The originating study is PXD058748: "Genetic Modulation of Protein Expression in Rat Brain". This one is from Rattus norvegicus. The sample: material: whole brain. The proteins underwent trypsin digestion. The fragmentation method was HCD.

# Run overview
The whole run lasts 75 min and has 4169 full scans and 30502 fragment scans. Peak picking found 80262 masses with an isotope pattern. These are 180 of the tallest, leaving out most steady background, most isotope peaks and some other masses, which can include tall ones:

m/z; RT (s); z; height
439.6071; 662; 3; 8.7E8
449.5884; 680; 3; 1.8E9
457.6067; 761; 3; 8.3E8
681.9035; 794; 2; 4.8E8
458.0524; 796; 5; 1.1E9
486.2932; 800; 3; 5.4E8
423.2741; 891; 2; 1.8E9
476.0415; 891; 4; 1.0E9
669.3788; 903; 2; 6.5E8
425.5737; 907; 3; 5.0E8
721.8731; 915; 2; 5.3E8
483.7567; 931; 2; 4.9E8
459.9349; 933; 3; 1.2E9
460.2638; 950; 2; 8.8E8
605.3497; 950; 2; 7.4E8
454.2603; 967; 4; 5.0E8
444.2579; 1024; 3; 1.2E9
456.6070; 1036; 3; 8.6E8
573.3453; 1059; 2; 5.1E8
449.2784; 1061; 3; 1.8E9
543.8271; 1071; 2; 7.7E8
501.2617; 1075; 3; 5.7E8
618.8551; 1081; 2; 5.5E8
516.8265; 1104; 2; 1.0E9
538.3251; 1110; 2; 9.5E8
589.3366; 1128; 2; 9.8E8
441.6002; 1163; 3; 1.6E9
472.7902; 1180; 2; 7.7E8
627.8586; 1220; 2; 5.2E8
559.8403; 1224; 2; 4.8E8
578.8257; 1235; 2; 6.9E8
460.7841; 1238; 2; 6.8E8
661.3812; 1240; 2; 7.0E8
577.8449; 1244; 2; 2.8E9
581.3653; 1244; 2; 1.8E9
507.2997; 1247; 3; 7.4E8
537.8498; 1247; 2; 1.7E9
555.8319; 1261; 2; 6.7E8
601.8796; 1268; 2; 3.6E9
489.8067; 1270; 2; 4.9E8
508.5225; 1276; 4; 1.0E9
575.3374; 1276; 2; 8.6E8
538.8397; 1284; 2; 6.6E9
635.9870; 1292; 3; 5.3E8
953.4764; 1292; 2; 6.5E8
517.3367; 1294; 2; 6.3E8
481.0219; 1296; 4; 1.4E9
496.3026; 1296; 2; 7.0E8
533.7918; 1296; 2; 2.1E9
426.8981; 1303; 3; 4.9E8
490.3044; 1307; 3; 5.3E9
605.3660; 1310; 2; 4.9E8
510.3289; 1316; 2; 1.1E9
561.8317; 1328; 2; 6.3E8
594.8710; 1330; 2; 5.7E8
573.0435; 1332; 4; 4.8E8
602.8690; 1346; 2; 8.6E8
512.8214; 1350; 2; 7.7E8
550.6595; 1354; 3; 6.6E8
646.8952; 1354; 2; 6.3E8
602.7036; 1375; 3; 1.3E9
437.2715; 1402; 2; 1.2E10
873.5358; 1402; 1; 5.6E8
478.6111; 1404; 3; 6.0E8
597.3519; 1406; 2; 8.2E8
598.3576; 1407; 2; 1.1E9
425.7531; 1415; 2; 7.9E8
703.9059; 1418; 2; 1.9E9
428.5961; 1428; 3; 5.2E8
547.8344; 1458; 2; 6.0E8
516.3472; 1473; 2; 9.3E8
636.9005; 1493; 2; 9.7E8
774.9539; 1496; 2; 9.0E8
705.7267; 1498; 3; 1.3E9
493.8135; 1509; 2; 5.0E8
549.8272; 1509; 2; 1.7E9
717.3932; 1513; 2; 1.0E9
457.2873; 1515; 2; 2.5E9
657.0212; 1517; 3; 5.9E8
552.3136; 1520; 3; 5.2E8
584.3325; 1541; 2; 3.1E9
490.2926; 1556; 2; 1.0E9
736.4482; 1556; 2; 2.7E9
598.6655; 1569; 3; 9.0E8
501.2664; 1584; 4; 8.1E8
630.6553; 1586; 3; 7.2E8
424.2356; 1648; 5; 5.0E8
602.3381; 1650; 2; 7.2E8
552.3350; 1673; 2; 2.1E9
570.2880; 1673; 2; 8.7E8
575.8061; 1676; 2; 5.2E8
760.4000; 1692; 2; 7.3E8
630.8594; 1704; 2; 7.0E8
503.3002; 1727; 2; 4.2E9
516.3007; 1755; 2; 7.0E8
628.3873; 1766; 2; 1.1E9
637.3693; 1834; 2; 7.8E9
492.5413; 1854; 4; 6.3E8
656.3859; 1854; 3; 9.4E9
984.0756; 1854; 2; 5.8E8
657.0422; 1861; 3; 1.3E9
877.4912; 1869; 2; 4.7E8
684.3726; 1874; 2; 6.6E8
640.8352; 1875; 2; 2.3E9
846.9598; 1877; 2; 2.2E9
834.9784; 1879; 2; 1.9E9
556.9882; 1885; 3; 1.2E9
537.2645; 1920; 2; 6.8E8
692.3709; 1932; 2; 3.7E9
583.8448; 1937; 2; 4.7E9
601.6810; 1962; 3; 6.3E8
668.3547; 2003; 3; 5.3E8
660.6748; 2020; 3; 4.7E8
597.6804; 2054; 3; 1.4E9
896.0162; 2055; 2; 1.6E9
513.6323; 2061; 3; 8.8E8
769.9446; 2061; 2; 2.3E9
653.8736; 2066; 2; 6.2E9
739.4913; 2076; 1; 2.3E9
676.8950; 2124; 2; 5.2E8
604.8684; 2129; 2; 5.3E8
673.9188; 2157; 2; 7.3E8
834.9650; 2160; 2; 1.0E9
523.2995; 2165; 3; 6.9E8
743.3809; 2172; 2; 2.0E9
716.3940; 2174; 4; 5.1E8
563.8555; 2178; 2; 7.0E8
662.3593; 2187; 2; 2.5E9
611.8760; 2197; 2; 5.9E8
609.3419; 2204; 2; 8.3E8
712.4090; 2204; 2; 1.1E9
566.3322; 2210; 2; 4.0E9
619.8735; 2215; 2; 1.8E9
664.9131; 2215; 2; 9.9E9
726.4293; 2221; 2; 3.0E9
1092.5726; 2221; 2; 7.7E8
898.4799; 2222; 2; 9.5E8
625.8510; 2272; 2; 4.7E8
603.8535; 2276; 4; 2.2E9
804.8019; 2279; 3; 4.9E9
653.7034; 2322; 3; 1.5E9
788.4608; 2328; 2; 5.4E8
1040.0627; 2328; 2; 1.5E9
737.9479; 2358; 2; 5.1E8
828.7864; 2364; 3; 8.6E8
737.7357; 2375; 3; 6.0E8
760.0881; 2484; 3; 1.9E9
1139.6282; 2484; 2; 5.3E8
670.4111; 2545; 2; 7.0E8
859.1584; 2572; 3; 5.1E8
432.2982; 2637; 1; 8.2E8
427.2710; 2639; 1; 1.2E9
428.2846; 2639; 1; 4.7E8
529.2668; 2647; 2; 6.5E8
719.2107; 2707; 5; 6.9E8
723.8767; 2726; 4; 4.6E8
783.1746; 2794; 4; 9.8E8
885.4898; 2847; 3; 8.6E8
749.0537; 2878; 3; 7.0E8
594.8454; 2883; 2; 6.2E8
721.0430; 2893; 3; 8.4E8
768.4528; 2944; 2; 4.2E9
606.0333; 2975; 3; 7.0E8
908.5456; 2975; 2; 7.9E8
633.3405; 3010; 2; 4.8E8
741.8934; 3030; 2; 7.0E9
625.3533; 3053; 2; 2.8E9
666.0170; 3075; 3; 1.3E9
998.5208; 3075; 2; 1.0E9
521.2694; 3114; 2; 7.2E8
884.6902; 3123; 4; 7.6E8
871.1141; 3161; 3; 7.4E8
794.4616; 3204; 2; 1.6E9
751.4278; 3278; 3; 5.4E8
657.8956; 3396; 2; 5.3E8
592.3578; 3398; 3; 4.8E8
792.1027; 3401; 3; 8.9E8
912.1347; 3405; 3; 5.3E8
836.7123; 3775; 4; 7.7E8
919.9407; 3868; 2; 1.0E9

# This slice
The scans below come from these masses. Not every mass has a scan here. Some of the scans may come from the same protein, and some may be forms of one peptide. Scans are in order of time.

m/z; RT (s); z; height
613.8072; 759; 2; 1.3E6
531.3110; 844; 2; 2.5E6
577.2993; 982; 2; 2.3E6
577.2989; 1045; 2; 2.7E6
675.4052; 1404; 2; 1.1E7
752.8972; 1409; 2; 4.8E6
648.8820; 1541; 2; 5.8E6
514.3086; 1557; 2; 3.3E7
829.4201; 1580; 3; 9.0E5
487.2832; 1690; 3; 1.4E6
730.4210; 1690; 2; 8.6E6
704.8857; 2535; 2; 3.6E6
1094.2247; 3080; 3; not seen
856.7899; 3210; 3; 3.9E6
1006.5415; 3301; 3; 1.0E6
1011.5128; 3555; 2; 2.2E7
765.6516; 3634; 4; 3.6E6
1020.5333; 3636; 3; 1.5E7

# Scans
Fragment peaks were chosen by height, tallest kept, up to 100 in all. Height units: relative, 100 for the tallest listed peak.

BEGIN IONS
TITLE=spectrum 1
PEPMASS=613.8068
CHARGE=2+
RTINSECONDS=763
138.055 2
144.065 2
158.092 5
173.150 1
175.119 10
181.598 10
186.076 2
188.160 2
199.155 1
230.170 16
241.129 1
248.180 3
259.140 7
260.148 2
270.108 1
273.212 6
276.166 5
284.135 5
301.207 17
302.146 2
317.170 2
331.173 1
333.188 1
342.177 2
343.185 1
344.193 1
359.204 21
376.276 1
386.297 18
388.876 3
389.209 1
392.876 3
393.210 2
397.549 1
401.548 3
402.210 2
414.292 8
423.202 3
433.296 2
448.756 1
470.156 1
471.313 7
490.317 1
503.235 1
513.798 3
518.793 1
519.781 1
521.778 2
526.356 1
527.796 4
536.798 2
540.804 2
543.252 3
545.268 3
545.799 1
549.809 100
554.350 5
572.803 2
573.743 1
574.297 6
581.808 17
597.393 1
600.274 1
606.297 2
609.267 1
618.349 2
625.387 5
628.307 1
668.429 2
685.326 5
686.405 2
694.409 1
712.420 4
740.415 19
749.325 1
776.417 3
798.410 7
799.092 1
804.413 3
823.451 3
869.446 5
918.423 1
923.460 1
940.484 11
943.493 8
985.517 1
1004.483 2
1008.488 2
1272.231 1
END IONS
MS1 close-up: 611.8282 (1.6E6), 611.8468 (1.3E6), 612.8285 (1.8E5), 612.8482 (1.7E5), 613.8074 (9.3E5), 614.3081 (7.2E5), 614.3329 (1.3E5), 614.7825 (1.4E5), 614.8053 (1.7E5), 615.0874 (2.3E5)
Identified fragments:
175.119 → y1
276.166 → y2
423.202 → y3
609.267 → y5
301.207 → b1
414.292 → b2
471.313 → b3
618.349 → b4
804.413 → b6
158.092 → y1-NH3
259.140 → y2-NH3
359.204 → y3-CH4SO
545.268 → y5-CH4SO
749.325 → y7-CH4SO
554.350 → b4-CH4SO
625.387 → b5-CH4SO
740.415 → b6-CH4SO
273.212 → a1
386.297 → a2
776.417 → a6
581.808 → parent-CH4SO++
230.170 → intact tag
First choice: [TMT6plex]-AIGM[Oxidation]ADM[Oxidation]TR - almost certain, 99%

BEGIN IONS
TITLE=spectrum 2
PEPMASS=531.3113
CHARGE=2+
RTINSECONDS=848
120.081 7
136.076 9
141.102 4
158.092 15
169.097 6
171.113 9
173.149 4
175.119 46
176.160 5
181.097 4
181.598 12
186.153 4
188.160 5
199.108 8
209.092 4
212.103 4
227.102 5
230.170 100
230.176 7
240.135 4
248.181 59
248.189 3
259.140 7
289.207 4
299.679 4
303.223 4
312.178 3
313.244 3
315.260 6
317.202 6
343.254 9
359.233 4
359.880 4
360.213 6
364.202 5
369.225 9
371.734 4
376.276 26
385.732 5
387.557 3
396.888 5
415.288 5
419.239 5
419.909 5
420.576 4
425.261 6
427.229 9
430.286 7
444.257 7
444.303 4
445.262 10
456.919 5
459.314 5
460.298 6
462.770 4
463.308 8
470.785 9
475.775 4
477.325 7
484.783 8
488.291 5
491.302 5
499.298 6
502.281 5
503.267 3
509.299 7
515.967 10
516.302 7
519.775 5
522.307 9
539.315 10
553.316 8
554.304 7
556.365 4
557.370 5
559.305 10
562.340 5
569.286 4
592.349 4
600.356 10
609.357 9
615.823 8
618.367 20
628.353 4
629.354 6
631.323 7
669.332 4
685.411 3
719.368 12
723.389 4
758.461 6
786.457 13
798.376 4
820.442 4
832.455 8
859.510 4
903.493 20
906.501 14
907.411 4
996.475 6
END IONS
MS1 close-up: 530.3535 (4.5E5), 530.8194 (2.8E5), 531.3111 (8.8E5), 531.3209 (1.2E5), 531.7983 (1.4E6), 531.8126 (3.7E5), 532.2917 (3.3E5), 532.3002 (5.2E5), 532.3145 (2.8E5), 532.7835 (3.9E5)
Identified fragments:
175.119 → y1
444.257 → y4
719.368 → y7
343.254 → b1
430.286 → b2
618.367 → b4
786.457 → b6
158.092 → y1-NH3
259.140 → y2-NH3
427.229 → y4-NH3
600.356 → b4-H2O
315.260 → a1
758.461 → a6
522.307 → parent-H2O++
230.170 → intact tag
First choice: [TMT6plex]-LSTSPATR - highly likely, 90%

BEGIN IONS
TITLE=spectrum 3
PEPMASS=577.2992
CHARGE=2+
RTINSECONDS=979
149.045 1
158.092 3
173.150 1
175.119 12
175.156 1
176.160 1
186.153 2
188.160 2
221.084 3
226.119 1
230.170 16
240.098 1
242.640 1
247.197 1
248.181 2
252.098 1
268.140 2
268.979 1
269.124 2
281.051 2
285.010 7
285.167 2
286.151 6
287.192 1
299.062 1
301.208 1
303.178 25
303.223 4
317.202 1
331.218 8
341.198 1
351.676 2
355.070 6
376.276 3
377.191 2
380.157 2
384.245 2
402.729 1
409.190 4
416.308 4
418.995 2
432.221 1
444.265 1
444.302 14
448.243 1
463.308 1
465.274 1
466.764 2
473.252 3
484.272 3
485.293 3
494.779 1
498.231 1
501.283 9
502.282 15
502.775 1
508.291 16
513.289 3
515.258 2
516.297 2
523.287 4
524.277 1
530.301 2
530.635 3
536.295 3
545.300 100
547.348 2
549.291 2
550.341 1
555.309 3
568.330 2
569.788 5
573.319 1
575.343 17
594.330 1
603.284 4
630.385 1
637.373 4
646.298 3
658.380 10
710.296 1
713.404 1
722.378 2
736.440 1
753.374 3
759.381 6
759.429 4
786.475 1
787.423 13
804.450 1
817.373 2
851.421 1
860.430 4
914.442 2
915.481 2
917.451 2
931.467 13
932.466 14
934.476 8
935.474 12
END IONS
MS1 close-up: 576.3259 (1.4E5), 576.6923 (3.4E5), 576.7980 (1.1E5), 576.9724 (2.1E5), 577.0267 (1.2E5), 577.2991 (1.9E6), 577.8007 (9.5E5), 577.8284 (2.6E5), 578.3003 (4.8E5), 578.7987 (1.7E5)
Identified fragments:
175.119 → y1
303.178 → y2
432.221 → y3
710.296 → y5
331.218 → b1
444.302 → b2
575.343 → b3
722.378 → b4
851.421 → b5
158.092 → y1-NH3
285.167 → y2-H2O
286.151 → y2-NH3
515.258 → y4-CH4SO
646.298 → y5-CH4SO
759.381 → y6-CH4SO
658.380 → b4-CH4SO
787.423 → b5-CH4SO
915.481 → b6-CH4SO
303.223 → a1
416.308 → a2
547.348 → a3
545.300 → parent-CH4SO++
230.170 → intact tag
First choice: [TMT6plex]-TLMM[Oxidation]EQR - highly likely, 90%; or [TMT6plex]-TLM[Oxidation]MEQR - less likely, 5%
The doubt is over which residue is modified.

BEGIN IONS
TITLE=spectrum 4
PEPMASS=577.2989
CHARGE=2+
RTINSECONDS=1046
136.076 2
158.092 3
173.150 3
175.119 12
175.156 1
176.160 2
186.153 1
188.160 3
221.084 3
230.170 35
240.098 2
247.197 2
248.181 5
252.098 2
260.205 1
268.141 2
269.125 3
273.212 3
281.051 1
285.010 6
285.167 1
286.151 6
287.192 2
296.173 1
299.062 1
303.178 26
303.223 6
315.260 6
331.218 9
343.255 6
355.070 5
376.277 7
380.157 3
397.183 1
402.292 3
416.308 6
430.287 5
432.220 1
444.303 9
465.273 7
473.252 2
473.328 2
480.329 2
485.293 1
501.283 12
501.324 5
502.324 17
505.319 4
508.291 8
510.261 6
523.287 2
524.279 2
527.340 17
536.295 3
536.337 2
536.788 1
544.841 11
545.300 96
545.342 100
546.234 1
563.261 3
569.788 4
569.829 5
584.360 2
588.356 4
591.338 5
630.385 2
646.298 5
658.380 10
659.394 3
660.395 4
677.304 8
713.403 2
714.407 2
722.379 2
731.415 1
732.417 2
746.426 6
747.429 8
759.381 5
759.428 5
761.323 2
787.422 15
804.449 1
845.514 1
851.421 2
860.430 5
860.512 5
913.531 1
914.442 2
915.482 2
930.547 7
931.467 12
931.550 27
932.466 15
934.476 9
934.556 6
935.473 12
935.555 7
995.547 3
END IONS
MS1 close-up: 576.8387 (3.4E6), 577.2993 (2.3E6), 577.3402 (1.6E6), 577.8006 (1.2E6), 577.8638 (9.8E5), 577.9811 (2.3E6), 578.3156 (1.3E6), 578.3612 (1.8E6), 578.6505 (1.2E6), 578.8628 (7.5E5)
The same precursor as scan 3. A modification may sit on another residue here, which would move the fragments between the two sites. The peaks in common include that scan's b1, b2, b4, b5, y1, y2 and y3.
Identified fragments:
175.119 → y1
303.178 → y2
432.220 → y3
563.261 → y4
331.218 → b1
444.303 → b2
591.338 → b3
722.379 → b4
851.421 → b5
158.092 → y1-NH3
285.167 → y2-H2O
286.151 → y2-NH3
546.234 → y4-NH3
646.298 → y5-CH4SO
759.381 → y6-CH4SO
527.340 → b3-CH4SO
658.380 → b4-CH4SO
787.422 → b5-CH4SO
915.482 → b6-CH4SO
303.223 → a1
416.308 → a2
545.300 → parent-CH4SO++
230.170 → intact tag
First choice: [TMT6plex]-TLM[Oxidation]MEQR - highly likely, 90%

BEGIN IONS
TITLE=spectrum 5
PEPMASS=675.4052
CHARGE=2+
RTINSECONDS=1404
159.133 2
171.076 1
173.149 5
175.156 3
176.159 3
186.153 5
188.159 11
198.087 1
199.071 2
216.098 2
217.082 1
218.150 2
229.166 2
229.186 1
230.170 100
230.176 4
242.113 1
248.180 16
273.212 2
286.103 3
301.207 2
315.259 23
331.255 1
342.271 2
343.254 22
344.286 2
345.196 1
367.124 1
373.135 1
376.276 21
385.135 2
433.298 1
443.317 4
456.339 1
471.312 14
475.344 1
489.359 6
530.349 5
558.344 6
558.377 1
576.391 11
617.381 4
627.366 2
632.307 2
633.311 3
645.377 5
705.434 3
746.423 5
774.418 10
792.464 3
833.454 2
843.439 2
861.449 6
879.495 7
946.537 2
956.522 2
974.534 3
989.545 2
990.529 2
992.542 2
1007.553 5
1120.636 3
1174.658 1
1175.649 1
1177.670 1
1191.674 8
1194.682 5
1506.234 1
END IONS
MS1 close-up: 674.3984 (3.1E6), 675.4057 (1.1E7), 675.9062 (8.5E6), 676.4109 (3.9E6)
Identified fragments:
376.276 → y1
489.359 → y2
576.391 → y3
705.434 → y4
792.464 → y5
879.495 → y6
1007.553 → y7
343.254 → b1
471.312 → b2
558.344 → b3
645.377 → b4
774.418 → b5
861.449 → b6
974.534 → b7
558.377 → y3-H2O
989.545 → y7-H2O
990.529 → y7-NH3
627.366 → b4-H2O
843.439 → b6-H2O
956.522 → b7-H2O
315.259 → a1
443.317 → a2
530.349 → a3
617.381 → a4
746.423 → a5
833.454 → a6
946.537 → a7
198.087 → internal QS-H2O
199.071 → internal SE-H2O
216.098 → internal QS
217.082 → internal SE
230.170 → intact tag
First choice: [TMT6plex]-IQSSESLK[TMT6plex] - almost certain, 99%

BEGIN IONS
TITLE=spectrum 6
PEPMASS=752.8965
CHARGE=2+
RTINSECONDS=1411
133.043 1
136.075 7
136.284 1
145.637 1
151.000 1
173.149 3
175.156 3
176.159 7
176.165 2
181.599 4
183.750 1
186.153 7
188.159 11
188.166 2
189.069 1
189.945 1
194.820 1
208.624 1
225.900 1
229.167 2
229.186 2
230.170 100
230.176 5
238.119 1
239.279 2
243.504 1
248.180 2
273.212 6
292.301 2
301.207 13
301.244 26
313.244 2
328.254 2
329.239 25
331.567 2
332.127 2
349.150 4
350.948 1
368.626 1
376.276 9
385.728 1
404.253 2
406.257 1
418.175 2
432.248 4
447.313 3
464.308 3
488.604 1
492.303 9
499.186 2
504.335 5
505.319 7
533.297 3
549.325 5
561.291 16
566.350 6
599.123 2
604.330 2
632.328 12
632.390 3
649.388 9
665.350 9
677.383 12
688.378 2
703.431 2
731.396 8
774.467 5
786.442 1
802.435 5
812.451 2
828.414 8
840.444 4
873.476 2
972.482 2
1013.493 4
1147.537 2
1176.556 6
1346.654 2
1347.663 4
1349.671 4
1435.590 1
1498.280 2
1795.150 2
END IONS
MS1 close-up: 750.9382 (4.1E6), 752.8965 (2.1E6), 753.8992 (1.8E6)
Identified fragments:
376.276 → y1
505.319 → y2
665.350 → y3
828.414 → y4
1013.493 → y6
1176.556 → y7
329.239 → b1
492.303 → b2
549.325 → b3
677.383 → b4
840.444 → b5
301.244 → a1
464.308 → a2
649.388 → a4
812.451 → a5
349.150 → internal YGQ
133.043 → C(cam) immonium
136.075 → Y immonium
230.170 → intact tag
First choice: [TMT6plex]-VYGQYC[Carbamidomethyl]EK[TMT6plex] - almost certain, 99%

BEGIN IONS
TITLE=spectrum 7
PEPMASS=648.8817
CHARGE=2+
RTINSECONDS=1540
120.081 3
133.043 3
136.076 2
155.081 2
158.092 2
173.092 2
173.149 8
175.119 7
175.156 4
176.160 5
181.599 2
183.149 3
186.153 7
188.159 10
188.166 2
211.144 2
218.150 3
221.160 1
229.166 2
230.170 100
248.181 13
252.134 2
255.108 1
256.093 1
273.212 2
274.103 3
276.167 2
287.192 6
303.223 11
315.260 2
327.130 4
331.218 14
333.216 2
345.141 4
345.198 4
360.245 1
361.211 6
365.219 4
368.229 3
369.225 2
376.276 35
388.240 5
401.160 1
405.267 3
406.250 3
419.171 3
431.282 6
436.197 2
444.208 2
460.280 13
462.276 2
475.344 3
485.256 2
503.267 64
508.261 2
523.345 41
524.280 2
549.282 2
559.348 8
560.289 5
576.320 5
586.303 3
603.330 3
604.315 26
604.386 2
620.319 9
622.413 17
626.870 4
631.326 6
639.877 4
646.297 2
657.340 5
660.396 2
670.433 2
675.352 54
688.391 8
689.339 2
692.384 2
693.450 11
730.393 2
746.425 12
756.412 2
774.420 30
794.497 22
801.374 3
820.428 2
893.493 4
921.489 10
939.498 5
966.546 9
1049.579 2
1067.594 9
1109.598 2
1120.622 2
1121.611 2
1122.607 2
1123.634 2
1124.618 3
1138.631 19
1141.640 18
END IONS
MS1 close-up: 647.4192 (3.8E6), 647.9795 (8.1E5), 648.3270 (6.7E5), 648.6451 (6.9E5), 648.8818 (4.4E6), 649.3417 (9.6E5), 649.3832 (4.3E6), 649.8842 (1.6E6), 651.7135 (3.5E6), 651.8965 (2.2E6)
Identified fragments:
376.276 → y1
523.345 → y2
622.413 → y3
693.450 → y4
794.497 → y5
966.546 → y7
331.218 → b1
388.240 → b2
503.267 → b3
604.315 → b4
675.352 → b5
774.420 → b6
921.489 → b7
485.256 → b3-H2O
586.303 → b4-H2O
657.340 → b5-H2O
756.412 → b6-H2O
303.223 → a1
360.245 → a2
576.320 → a4
746.425 → a6
893.493 → a7
639.877 → parent-H2O++
155.081 → internal TA-H2O
173.092 → internal TA
256.093 → internal GDT-H2O
274.103 → internal GDT
345.141 → internal GDTA
120.081 → F immonium
230.170 → intact tag
First choice: [TMT6plex]-TGDTAVFK[TMT6plex] - almost certain, 99%

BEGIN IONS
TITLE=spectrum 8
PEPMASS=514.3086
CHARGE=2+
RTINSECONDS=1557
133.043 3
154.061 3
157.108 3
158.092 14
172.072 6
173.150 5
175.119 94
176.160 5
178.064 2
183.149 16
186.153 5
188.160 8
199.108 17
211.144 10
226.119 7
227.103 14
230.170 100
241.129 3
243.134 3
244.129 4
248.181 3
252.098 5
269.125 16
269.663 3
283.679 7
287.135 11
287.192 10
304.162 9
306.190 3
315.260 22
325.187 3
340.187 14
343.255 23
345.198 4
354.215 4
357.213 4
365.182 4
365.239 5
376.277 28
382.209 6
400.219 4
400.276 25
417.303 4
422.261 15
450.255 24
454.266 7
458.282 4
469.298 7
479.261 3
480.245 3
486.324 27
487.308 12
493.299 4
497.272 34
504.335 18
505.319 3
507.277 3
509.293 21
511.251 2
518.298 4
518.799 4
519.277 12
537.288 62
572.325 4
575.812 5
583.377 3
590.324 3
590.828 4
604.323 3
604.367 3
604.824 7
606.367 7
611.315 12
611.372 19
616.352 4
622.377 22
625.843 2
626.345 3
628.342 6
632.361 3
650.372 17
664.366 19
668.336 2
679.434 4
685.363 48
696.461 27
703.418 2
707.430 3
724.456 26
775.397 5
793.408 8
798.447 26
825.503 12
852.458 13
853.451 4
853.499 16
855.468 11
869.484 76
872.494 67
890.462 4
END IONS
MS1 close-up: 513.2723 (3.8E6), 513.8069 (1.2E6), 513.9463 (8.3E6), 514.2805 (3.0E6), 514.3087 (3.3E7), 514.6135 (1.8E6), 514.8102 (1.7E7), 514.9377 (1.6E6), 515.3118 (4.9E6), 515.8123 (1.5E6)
Identified fragments:
175.119 → y1
304.162 → y2
628.342 → y5
685.363 → y6
343.255 → b1
400.276 → b2
611.372 → b4
724.456 → b5
853.499 → b6
157.108 → y1-H2O
158.092 → y1-NH3
287.135 → y2-NH3
400.219 → y3-NH3
497.272 → y4-NH3
611.315 → y5-NH3
668.336 → y6-NH3
707.430 → b5-NH3
315.260 → a1
486.324 → a3
583.377 → a4
696.461 → a5
825.503 → a6
269.125 → internal GNP
325.187 → internal NPL
340.187 → internal PLE
382.209 → internal GNPL
230.170 → intact tag
First choice: [TMT6plex]-IGNPLER - highly likely, 95%

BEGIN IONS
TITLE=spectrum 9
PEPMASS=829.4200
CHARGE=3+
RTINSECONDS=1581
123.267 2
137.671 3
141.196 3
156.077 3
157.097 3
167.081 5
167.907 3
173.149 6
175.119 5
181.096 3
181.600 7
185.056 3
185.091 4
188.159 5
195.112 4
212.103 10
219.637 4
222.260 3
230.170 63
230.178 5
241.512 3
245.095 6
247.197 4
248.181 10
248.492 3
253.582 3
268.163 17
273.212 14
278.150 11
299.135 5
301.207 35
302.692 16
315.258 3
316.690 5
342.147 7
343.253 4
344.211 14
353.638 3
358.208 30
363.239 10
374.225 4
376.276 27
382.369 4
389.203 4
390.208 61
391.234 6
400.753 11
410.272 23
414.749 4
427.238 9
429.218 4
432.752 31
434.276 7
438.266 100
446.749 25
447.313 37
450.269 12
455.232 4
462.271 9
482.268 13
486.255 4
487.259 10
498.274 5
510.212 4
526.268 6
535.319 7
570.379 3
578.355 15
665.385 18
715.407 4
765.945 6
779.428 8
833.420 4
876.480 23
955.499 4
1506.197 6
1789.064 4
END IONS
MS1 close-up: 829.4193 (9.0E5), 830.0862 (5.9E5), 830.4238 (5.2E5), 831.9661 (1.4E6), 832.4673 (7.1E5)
Identified fragments:
376.276 → y1
447.313 → y2
578.355 → y3
665.385 → y4
779.428 → y5
876.480 → y6
301.207 → b1
438.266 → b2
219.637 → b2++
535.319 → b3
268.163 → b3++
316.690 → b4++
390.208 → b5++
446.749 → b6++
482.268 → b7++
715.407 → b5-CH4SO
273.212 → a1
410.272 → a2
157.097 → internal VG
167.081 → internal SP-H2O
185.091 → internal SP
195.112 → internal PP
212.103 → internal PN
245.095 → internal PM[Oxidation]
299.135 → internal SPN
342.147 → internal PPM[Oxidation]
429.218 → internal PM[Oxidation]IA
455.232 → internal PPM[Oxidation]I
526.268 → internal PPM[Oxidation]IA
230.170 → intact tag
First choice: [TMT6plex]-AHPPM[Oxidation]IAVGSDDSSPNSMAK[TMT6plex] - almost certain, 99%

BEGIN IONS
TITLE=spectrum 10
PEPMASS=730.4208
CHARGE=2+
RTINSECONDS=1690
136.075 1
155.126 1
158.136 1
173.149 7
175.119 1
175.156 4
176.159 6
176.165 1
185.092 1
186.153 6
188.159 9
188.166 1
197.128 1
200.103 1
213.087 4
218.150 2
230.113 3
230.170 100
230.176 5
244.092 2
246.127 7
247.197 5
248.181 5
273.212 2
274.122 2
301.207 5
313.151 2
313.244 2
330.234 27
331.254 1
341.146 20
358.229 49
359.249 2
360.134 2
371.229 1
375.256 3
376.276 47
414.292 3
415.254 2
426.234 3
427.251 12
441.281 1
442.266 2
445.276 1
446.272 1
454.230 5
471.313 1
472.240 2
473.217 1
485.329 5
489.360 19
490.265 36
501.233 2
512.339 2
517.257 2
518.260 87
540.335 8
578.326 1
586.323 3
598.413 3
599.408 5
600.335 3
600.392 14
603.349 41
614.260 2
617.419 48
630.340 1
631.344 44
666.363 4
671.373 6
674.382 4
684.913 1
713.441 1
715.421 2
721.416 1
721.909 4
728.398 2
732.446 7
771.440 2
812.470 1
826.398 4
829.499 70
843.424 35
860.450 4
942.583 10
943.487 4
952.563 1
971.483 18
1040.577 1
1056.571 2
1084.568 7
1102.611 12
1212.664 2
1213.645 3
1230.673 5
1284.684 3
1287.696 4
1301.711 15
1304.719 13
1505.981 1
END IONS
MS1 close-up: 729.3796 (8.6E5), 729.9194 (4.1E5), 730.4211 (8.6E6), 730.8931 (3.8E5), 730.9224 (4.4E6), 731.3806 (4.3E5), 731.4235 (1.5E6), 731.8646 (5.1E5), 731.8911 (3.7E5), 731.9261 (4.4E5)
Identified fragments:
376.276 → y1
489.360 → y2
617.419 → y3
732.446 → y4
829.499 → y5
415.254 → y5++
942.583 → y6
1102.611 → y7
358.229 → b1
518.260 → b2
631.344 → b3
728.398 → b4
843.424 → b5
971.483 → b6
1084.568 → b7
359.249 → y1-NH3
599.408 → y3-H2O
600.392 → y3-NH3
715.421 → y4-NH3
812.470 → y5-NH3
501.233 → b2-NH3
826.398 → b5-NH3
330.234 → a1
490.265 → a2
603.349 → a3
943.487 → a6
1056.571 → a7
721.416 → parent-H2O++
721.909 → parent-NH3++
185.092 → internal PD-CO
213.087 → internal PD
244.092 → internal DQ
246.127 → internal C[Carbamidomethyl]L-CO
274.122 → internal C[Carbamidomethyl]L
341.146 → internal PDQ
454.230 → internal LPDQ
230.170 → intact tag
First choice: [TMT6plex]-QC[Carbamidomethyl]LPDQLK[TMT6plex] - almost certain, 99%

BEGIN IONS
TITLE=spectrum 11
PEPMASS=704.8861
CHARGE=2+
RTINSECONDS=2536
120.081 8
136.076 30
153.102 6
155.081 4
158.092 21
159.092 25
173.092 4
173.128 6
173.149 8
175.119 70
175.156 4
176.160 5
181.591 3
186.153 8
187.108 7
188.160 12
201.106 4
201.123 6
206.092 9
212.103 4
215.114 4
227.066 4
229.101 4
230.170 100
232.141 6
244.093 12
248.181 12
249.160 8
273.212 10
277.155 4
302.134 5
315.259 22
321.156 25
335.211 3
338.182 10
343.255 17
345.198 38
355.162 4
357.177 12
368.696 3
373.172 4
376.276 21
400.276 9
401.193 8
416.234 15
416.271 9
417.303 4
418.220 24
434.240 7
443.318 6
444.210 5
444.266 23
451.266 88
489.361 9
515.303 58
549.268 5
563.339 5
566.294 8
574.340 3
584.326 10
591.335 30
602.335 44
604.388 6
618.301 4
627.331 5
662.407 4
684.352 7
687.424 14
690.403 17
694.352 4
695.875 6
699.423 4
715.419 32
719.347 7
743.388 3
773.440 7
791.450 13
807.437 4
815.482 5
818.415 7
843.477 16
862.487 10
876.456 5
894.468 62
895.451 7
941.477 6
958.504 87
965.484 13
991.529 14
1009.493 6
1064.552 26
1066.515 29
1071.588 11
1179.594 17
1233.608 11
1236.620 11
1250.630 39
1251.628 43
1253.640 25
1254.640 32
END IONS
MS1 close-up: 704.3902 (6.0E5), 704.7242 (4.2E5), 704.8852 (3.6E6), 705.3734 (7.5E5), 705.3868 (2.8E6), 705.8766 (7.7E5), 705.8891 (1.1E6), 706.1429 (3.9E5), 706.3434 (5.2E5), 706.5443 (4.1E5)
Identified fragments:
175.119 → y1
338.182 → y2
451.266 → y3
566.294 → y4
694.352 → y5
807.437 → y6
894.468 → y7
1009.493 → y8
1066.515 → y9
343.255 → b1
400.276 → b2
515.303 → b3
602.335 → b4
715.419 → b5
843.477 → b6
958.504 → b7
1071.588 → b8
158.092 → y1-NH3
321.156 → y2-NH3
434.240 → y3-NH3
549.268 → y4-NH3
876.456 → y7-H2O
584.326 → b4-H2O
941.477 → b7-NH3
315.259 → a1
574.340 → a4
687.424 → a5
815.482 → a6
695.875 → parent-H2O++
173.128 → internal SL-CO
201.123 → internal SL
244.093 → internal QD
249.160 → internal LY-CO
277.155 → internal LY
357.177 → internal LQD
373.172 → internal GDSL
444.210 → internal DSLQ
136.076 → Y immonium
230.170 → intact tag
First choice: [TMT6plex]-LGDSLQDLYR - almost certain, 99%

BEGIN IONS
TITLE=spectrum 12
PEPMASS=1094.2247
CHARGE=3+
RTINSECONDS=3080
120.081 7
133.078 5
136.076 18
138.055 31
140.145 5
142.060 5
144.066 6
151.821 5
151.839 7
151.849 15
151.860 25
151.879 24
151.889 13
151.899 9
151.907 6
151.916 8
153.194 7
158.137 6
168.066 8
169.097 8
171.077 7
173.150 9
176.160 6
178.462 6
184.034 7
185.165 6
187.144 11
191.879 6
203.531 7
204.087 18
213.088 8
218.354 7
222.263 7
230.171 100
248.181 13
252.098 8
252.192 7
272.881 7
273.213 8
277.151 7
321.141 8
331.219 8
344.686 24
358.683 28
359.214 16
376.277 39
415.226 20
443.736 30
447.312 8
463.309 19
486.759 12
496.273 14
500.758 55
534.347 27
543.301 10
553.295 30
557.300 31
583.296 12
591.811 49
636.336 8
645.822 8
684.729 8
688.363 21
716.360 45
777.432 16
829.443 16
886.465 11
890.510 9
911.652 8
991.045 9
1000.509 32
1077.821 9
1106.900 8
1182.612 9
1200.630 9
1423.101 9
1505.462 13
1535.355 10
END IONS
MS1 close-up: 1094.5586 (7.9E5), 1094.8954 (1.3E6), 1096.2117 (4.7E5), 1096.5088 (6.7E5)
Identified fragments:
376.277 → y1
463.309 → y2
534.347 → y3
777.432 → y5
890.510 → y6
359.214 → b1
496.273 → b2
553.295 → b3
277.151 → b3++
716.360 → b4
358.683 → b4++
829.443 → b5
415.226 → b5++
886.465 → b6
443.736 → b6++
1000.509 → b7
500.758 → b7++
557.300 → b8++
1200.630 → b9
636.336 → b10++
1182.612 → b9-H2O
591.811 → b9-H2O++
331.219 → a1
688.363 → a4
136.076 → Y immonium
230.171 → intact tag
First choice: [TMT6plex]-EHGYLGNLSAVSSSEGTIEETLNEASK[TMT6plex] - almost certain, 99%

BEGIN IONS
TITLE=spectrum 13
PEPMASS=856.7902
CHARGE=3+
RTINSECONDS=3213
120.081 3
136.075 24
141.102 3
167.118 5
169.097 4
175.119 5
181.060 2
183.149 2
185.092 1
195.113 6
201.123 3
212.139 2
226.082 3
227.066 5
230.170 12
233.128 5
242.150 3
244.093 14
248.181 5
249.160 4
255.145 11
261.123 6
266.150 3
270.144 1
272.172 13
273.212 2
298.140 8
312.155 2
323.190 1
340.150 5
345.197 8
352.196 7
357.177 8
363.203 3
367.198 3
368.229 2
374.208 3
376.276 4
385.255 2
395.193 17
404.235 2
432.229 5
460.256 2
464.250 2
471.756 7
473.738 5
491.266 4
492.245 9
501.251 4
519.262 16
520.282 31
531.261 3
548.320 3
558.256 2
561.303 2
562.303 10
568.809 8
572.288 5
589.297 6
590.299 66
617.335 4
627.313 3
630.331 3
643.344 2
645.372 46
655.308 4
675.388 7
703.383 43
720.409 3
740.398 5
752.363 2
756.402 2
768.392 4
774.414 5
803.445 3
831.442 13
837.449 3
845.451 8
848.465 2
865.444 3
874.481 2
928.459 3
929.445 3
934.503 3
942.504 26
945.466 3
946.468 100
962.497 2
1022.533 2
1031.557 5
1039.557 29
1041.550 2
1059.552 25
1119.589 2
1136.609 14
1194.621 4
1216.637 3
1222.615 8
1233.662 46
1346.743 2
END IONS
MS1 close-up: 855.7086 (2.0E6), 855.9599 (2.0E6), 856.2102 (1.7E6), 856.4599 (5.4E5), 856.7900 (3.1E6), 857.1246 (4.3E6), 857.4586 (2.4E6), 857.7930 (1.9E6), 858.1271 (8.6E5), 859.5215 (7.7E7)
Identified fragments:
175.119 → y1
272.172 → y2
385.255 → y3
548.320 → y4
645.372 → y5
323.190 → y5++
774.414 → y6
845.451 → y7
942.504 → y8
471.756 → y8++
1039.557 → y9
520.282 → y9++
1136.609 → y10
568.809 → y10++
1233.662 → y11
617.335 → y11++
1346.743 → y12
345.197 → b1
432.229 → b2
519.262 → b3
590.299 → b4
703.383 → b5
831.442 → b6
946.468 → b7
1059.552 → b8
1222.615 → b9
255.145 → y2-NH3
368.229 → y3-NH3
266.150 → y4-NH3++
756.402 → y6-H2O
1022.533 → y9-NH3
1119.589 → y10-NH3
1216.637 → y11-NH3
501.251 → b3-H2O
572.288 → b4-H2O
928.459 → b7-H2O
929.445 → b7-NH3
1041.550 → b8-H2O
404.235 → a2
491.266 → a3
562.303 → a4
675.388 → a5
803.445 → a6
1031.557 → a8
1194.621 → a9
141.102 → internal PA-CO
167.118 → internal PP-CO
169.097 → internal PA
195.113 → internal PP
233.128 → internal PY-CO
242.150 → internal LQ
244.093 → internal QD
261.123 → internal PY
298.140 → internal PAE
357.177 → internal LQD
363.203 → internal PPPA
374.208 → internal YIP
395.193 → internal PPAE
460.256 → internal PPPPA
492.245 → internal PPPAE
558.256 → internal PAEPY
589.297 → internal PPPPAE
655.308 → internal PPAEPY
136.075 → Y immonium
230.170 → intact tag
First choice: [TMT6plex]-DSSALQDLYIPPPPAEPYIPR - almost certain, 99%

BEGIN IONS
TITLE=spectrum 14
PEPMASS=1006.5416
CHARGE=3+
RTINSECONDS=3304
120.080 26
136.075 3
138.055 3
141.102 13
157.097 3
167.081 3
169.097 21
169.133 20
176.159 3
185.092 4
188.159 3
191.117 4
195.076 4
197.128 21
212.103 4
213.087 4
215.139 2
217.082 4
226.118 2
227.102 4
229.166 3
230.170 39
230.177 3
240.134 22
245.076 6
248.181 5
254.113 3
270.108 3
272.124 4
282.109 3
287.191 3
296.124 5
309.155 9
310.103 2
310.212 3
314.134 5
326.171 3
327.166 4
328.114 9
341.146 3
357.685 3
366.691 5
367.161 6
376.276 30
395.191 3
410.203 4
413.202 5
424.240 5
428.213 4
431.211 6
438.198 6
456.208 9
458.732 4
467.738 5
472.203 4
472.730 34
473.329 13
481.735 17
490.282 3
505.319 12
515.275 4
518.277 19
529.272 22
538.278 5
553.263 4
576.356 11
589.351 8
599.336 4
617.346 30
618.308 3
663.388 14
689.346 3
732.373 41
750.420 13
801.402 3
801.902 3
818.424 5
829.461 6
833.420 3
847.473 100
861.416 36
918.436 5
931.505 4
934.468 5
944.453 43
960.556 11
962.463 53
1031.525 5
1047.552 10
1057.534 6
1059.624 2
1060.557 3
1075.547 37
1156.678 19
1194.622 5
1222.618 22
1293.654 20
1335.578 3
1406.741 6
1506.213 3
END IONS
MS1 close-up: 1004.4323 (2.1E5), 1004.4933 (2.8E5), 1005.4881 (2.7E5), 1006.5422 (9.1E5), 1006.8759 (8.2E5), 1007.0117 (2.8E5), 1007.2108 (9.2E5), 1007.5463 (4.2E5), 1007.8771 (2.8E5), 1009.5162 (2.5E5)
Identified fragments:
376.276 → y1
505.319 → y2
576.356 → y3
663.388 → y4
750.420 → y5
847.473 → y6
424.240 → y6++
960.556 → y7
1059.624 → y8
1156.678 → y9
287.191 → b1
518.277 → b4
617.346 → b5
732.373 → b6
861.416 → b7
962.463 → b8
1075.547 → b9
1222.618 → b10
1293.654 → b11
1406.741 → b12
829.461 → y6-H2O
599.336 → b5-H2O
944.453 → b8-H2O
1057.534 → b9-H2O
490.282 → a4
589.351 → a5
833.420 → a7
934.468 → a8
1047.552 → a9
1194.622 → a10
141.102 → internal PA-CO
157.097 → internal PS-CO
167.081 → internal PS-H2O
169.097 → internal PA
169.133 → internal PV-CO
185.092 → internal PS
197.128 → internal PV
215.139 → internal TL
217.082 → internal SE
227.102 → internal EP
240.134 → internal PAA
245.076 → internal DE
254.113 → internal PSS-H2O
272.124 → internal PSS
296.124 → internal SEP-H2O
310.212 → internal PVI
314.134 → internal SEP
326.171 → internal EPV
327.166 → internal PAAS
413.202 → internal SEPV
456.208 → internal PAASE
472.203 → internal PSSAE
553.263 → internal PAASEP
120.080 → F immonium
230.170 → intact tag
First choice: [TMT6plex]-GSGSVDETLFALPAASEPVIPSSAEK[TMT6plex] - almost certain, 99%

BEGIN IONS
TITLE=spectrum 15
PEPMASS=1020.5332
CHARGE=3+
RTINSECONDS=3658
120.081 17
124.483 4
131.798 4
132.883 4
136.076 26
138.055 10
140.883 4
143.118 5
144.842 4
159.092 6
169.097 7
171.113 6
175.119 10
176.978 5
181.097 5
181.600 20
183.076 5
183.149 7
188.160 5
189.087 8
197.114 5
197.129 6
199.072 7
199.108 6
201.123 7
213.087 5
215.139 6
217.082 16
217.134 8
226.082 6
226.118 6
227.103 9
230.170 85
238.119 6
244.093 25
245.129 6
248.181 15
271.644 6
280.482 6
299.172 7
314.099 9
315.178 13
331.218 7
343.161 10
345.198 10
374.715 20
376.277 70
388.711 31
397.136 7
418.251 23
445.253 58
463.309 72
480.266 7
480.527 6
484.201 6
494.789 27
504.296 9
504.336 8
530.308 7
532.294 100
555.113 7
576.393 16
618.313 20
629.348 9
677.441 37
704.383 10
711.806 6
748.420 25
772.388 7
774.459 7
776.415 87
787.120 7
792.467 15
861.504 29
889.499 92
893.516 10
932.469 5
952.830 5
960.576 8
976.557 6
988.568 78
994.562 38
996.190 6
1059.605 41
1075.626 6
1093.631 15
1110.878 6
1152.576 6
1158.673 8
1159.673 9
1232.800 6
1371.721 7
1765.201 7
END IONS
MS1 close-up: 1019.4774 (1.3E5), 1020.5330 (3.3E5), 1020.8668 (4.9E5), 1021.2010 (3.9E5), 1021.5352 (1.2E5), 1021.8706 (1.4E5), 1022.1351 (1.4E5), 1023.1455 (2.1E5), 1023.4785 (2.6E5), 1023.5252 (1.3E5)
Identified fragments:
376.277 → y1
463.309 → y2
576.393 → y3
677.441 → y4
792.467 → y5
893.516 → y6
994.562 → y7
1093.631 → y8
1371.721 → y10
331.218 → b1
418.251 → b2
532.294 → b3
629.348 → b4
776.415 → b5
889.499 → b6
988.568 → b7
1059.605 → b8
1158.673 → b9
774.459 → y5-H2O
976.557 → y7-H2O
1075.626 → y8-H2O
504.296 → a3
748.420 → a5
861.504 → a6
960.576 → a7
143.118 → internal VA-CO
171.113 → internal VA
189.087 → internal SE-CO
197.129 → internal TL-H2O
199.072 → internal SE-H2O
201.123 → internal VT
215.139 → internal TL
217.082 → internal SE
217.134 → internal PF-CO
244.093 → internal QD
245.129 → internal PF
299.172 → internal AVQ
343.161 → internal VQD
120.081 → F immonium
136.076 → Y immonium
230.170 → intact tag
1159.673 → b9 M+1
First choice: [TMT6plex]-TSNPFLVAVQDSEADYVTTDTLSK[TMT6plex] - almost certain, 99%

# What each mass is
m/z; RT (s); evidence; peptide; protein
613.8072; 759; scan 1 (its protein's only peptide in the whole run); [TMT6plex]-AIGM[Oxidation]ADM[Oxidation]TR; Lpin1 (rests on one peptide)
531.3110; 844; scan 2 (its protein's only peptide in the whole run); [TMT6plex]-LSTSPATR; Tcf20 (rests on one peptide)
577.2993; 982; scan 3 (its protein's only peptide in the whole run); [TMT6plex]-TLMM[Oxidation]EQR (site uncertain); Slc12a6 (or a close relative) (rests on one peptide)
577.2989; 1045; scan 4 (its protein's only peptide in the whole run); [TMT6plex]-TLM[Oxidation]MEQR; Slc12a6 (or a close relative) (rests on one peptide)
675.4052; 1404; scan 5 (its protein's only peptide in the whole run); [TMT6plex]-IQSSESLK[TMT6plex]; RIKEN cDNA D430041D05 gene like (A0A8I6GJS5) (rests on one peptide)
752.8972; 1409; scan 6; [TMT6plex]-VYGQYC[Carbamidomethyl]EK[TMT6plex]; Itgb8
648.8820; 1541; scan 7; [TMT6plex]-TGDTAVFK[TMT6plex]; Acsf3
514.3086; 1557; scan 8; [TMT6plex]-IGNPLER; Aldh1l1
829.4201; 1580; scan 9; [TMT6plex]-AHPPM[Oxidation]IAVGSDDSSPNSMAK[TMT6plex]; Nucleoporin SEH1 (A6IXW2)
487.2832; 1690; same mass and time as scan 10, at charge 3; [TMT6plex]-QC[Carbamidomethyl]LPDQLK[TMT6plex]; Cnot9
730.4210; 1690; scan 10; [TMT6plex]-QC[Carbamidomethyl]LPDQLK[TMT6plex]; Cnot9
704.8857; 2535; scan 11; [TMT6plex]-LGDSLQDLYR; Cnksr2
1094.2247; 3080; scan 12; [TMT6plex]-EHGYLGNLSAVSSSEGTIEETLNEASK[TMT6plex]; Rtn4
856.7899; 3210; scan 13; [TMT6plex]-DSSALQDLYIPPPPAEPYIPR; Cnksr2
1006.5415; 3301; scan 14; [TMT6plex]-GSGSVDETLFALPAASEPVIPSSAEK[TMT6plex]; Rtn4
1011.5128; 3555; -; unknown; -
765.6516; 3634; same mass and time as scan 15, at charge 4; [TMT6plex]-TSNPFLVAVQDSEADYVTTDTLSK[TMT6plex]; Rtn4
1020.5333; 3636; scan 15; [TMT6plex]-TSNPFLVAVQDSEADYVTTDTLSK[TMT6plex]; Rtn4

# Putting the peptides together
- Scans 11 and 13: 2 peptides of Connector enhancer of kinase suppressor of ras 2 (Cnksr2, Q9Z1T4). These scans cover residues 344-364 and 903-912 of its 1032 residues.
- Scans 12, 14 and 15: 3 peptides of Reticulon-4 (Rtn4, Q9JK11). These scans cover residues 168-193, 236-262 and 491-514 of its 1163 residues.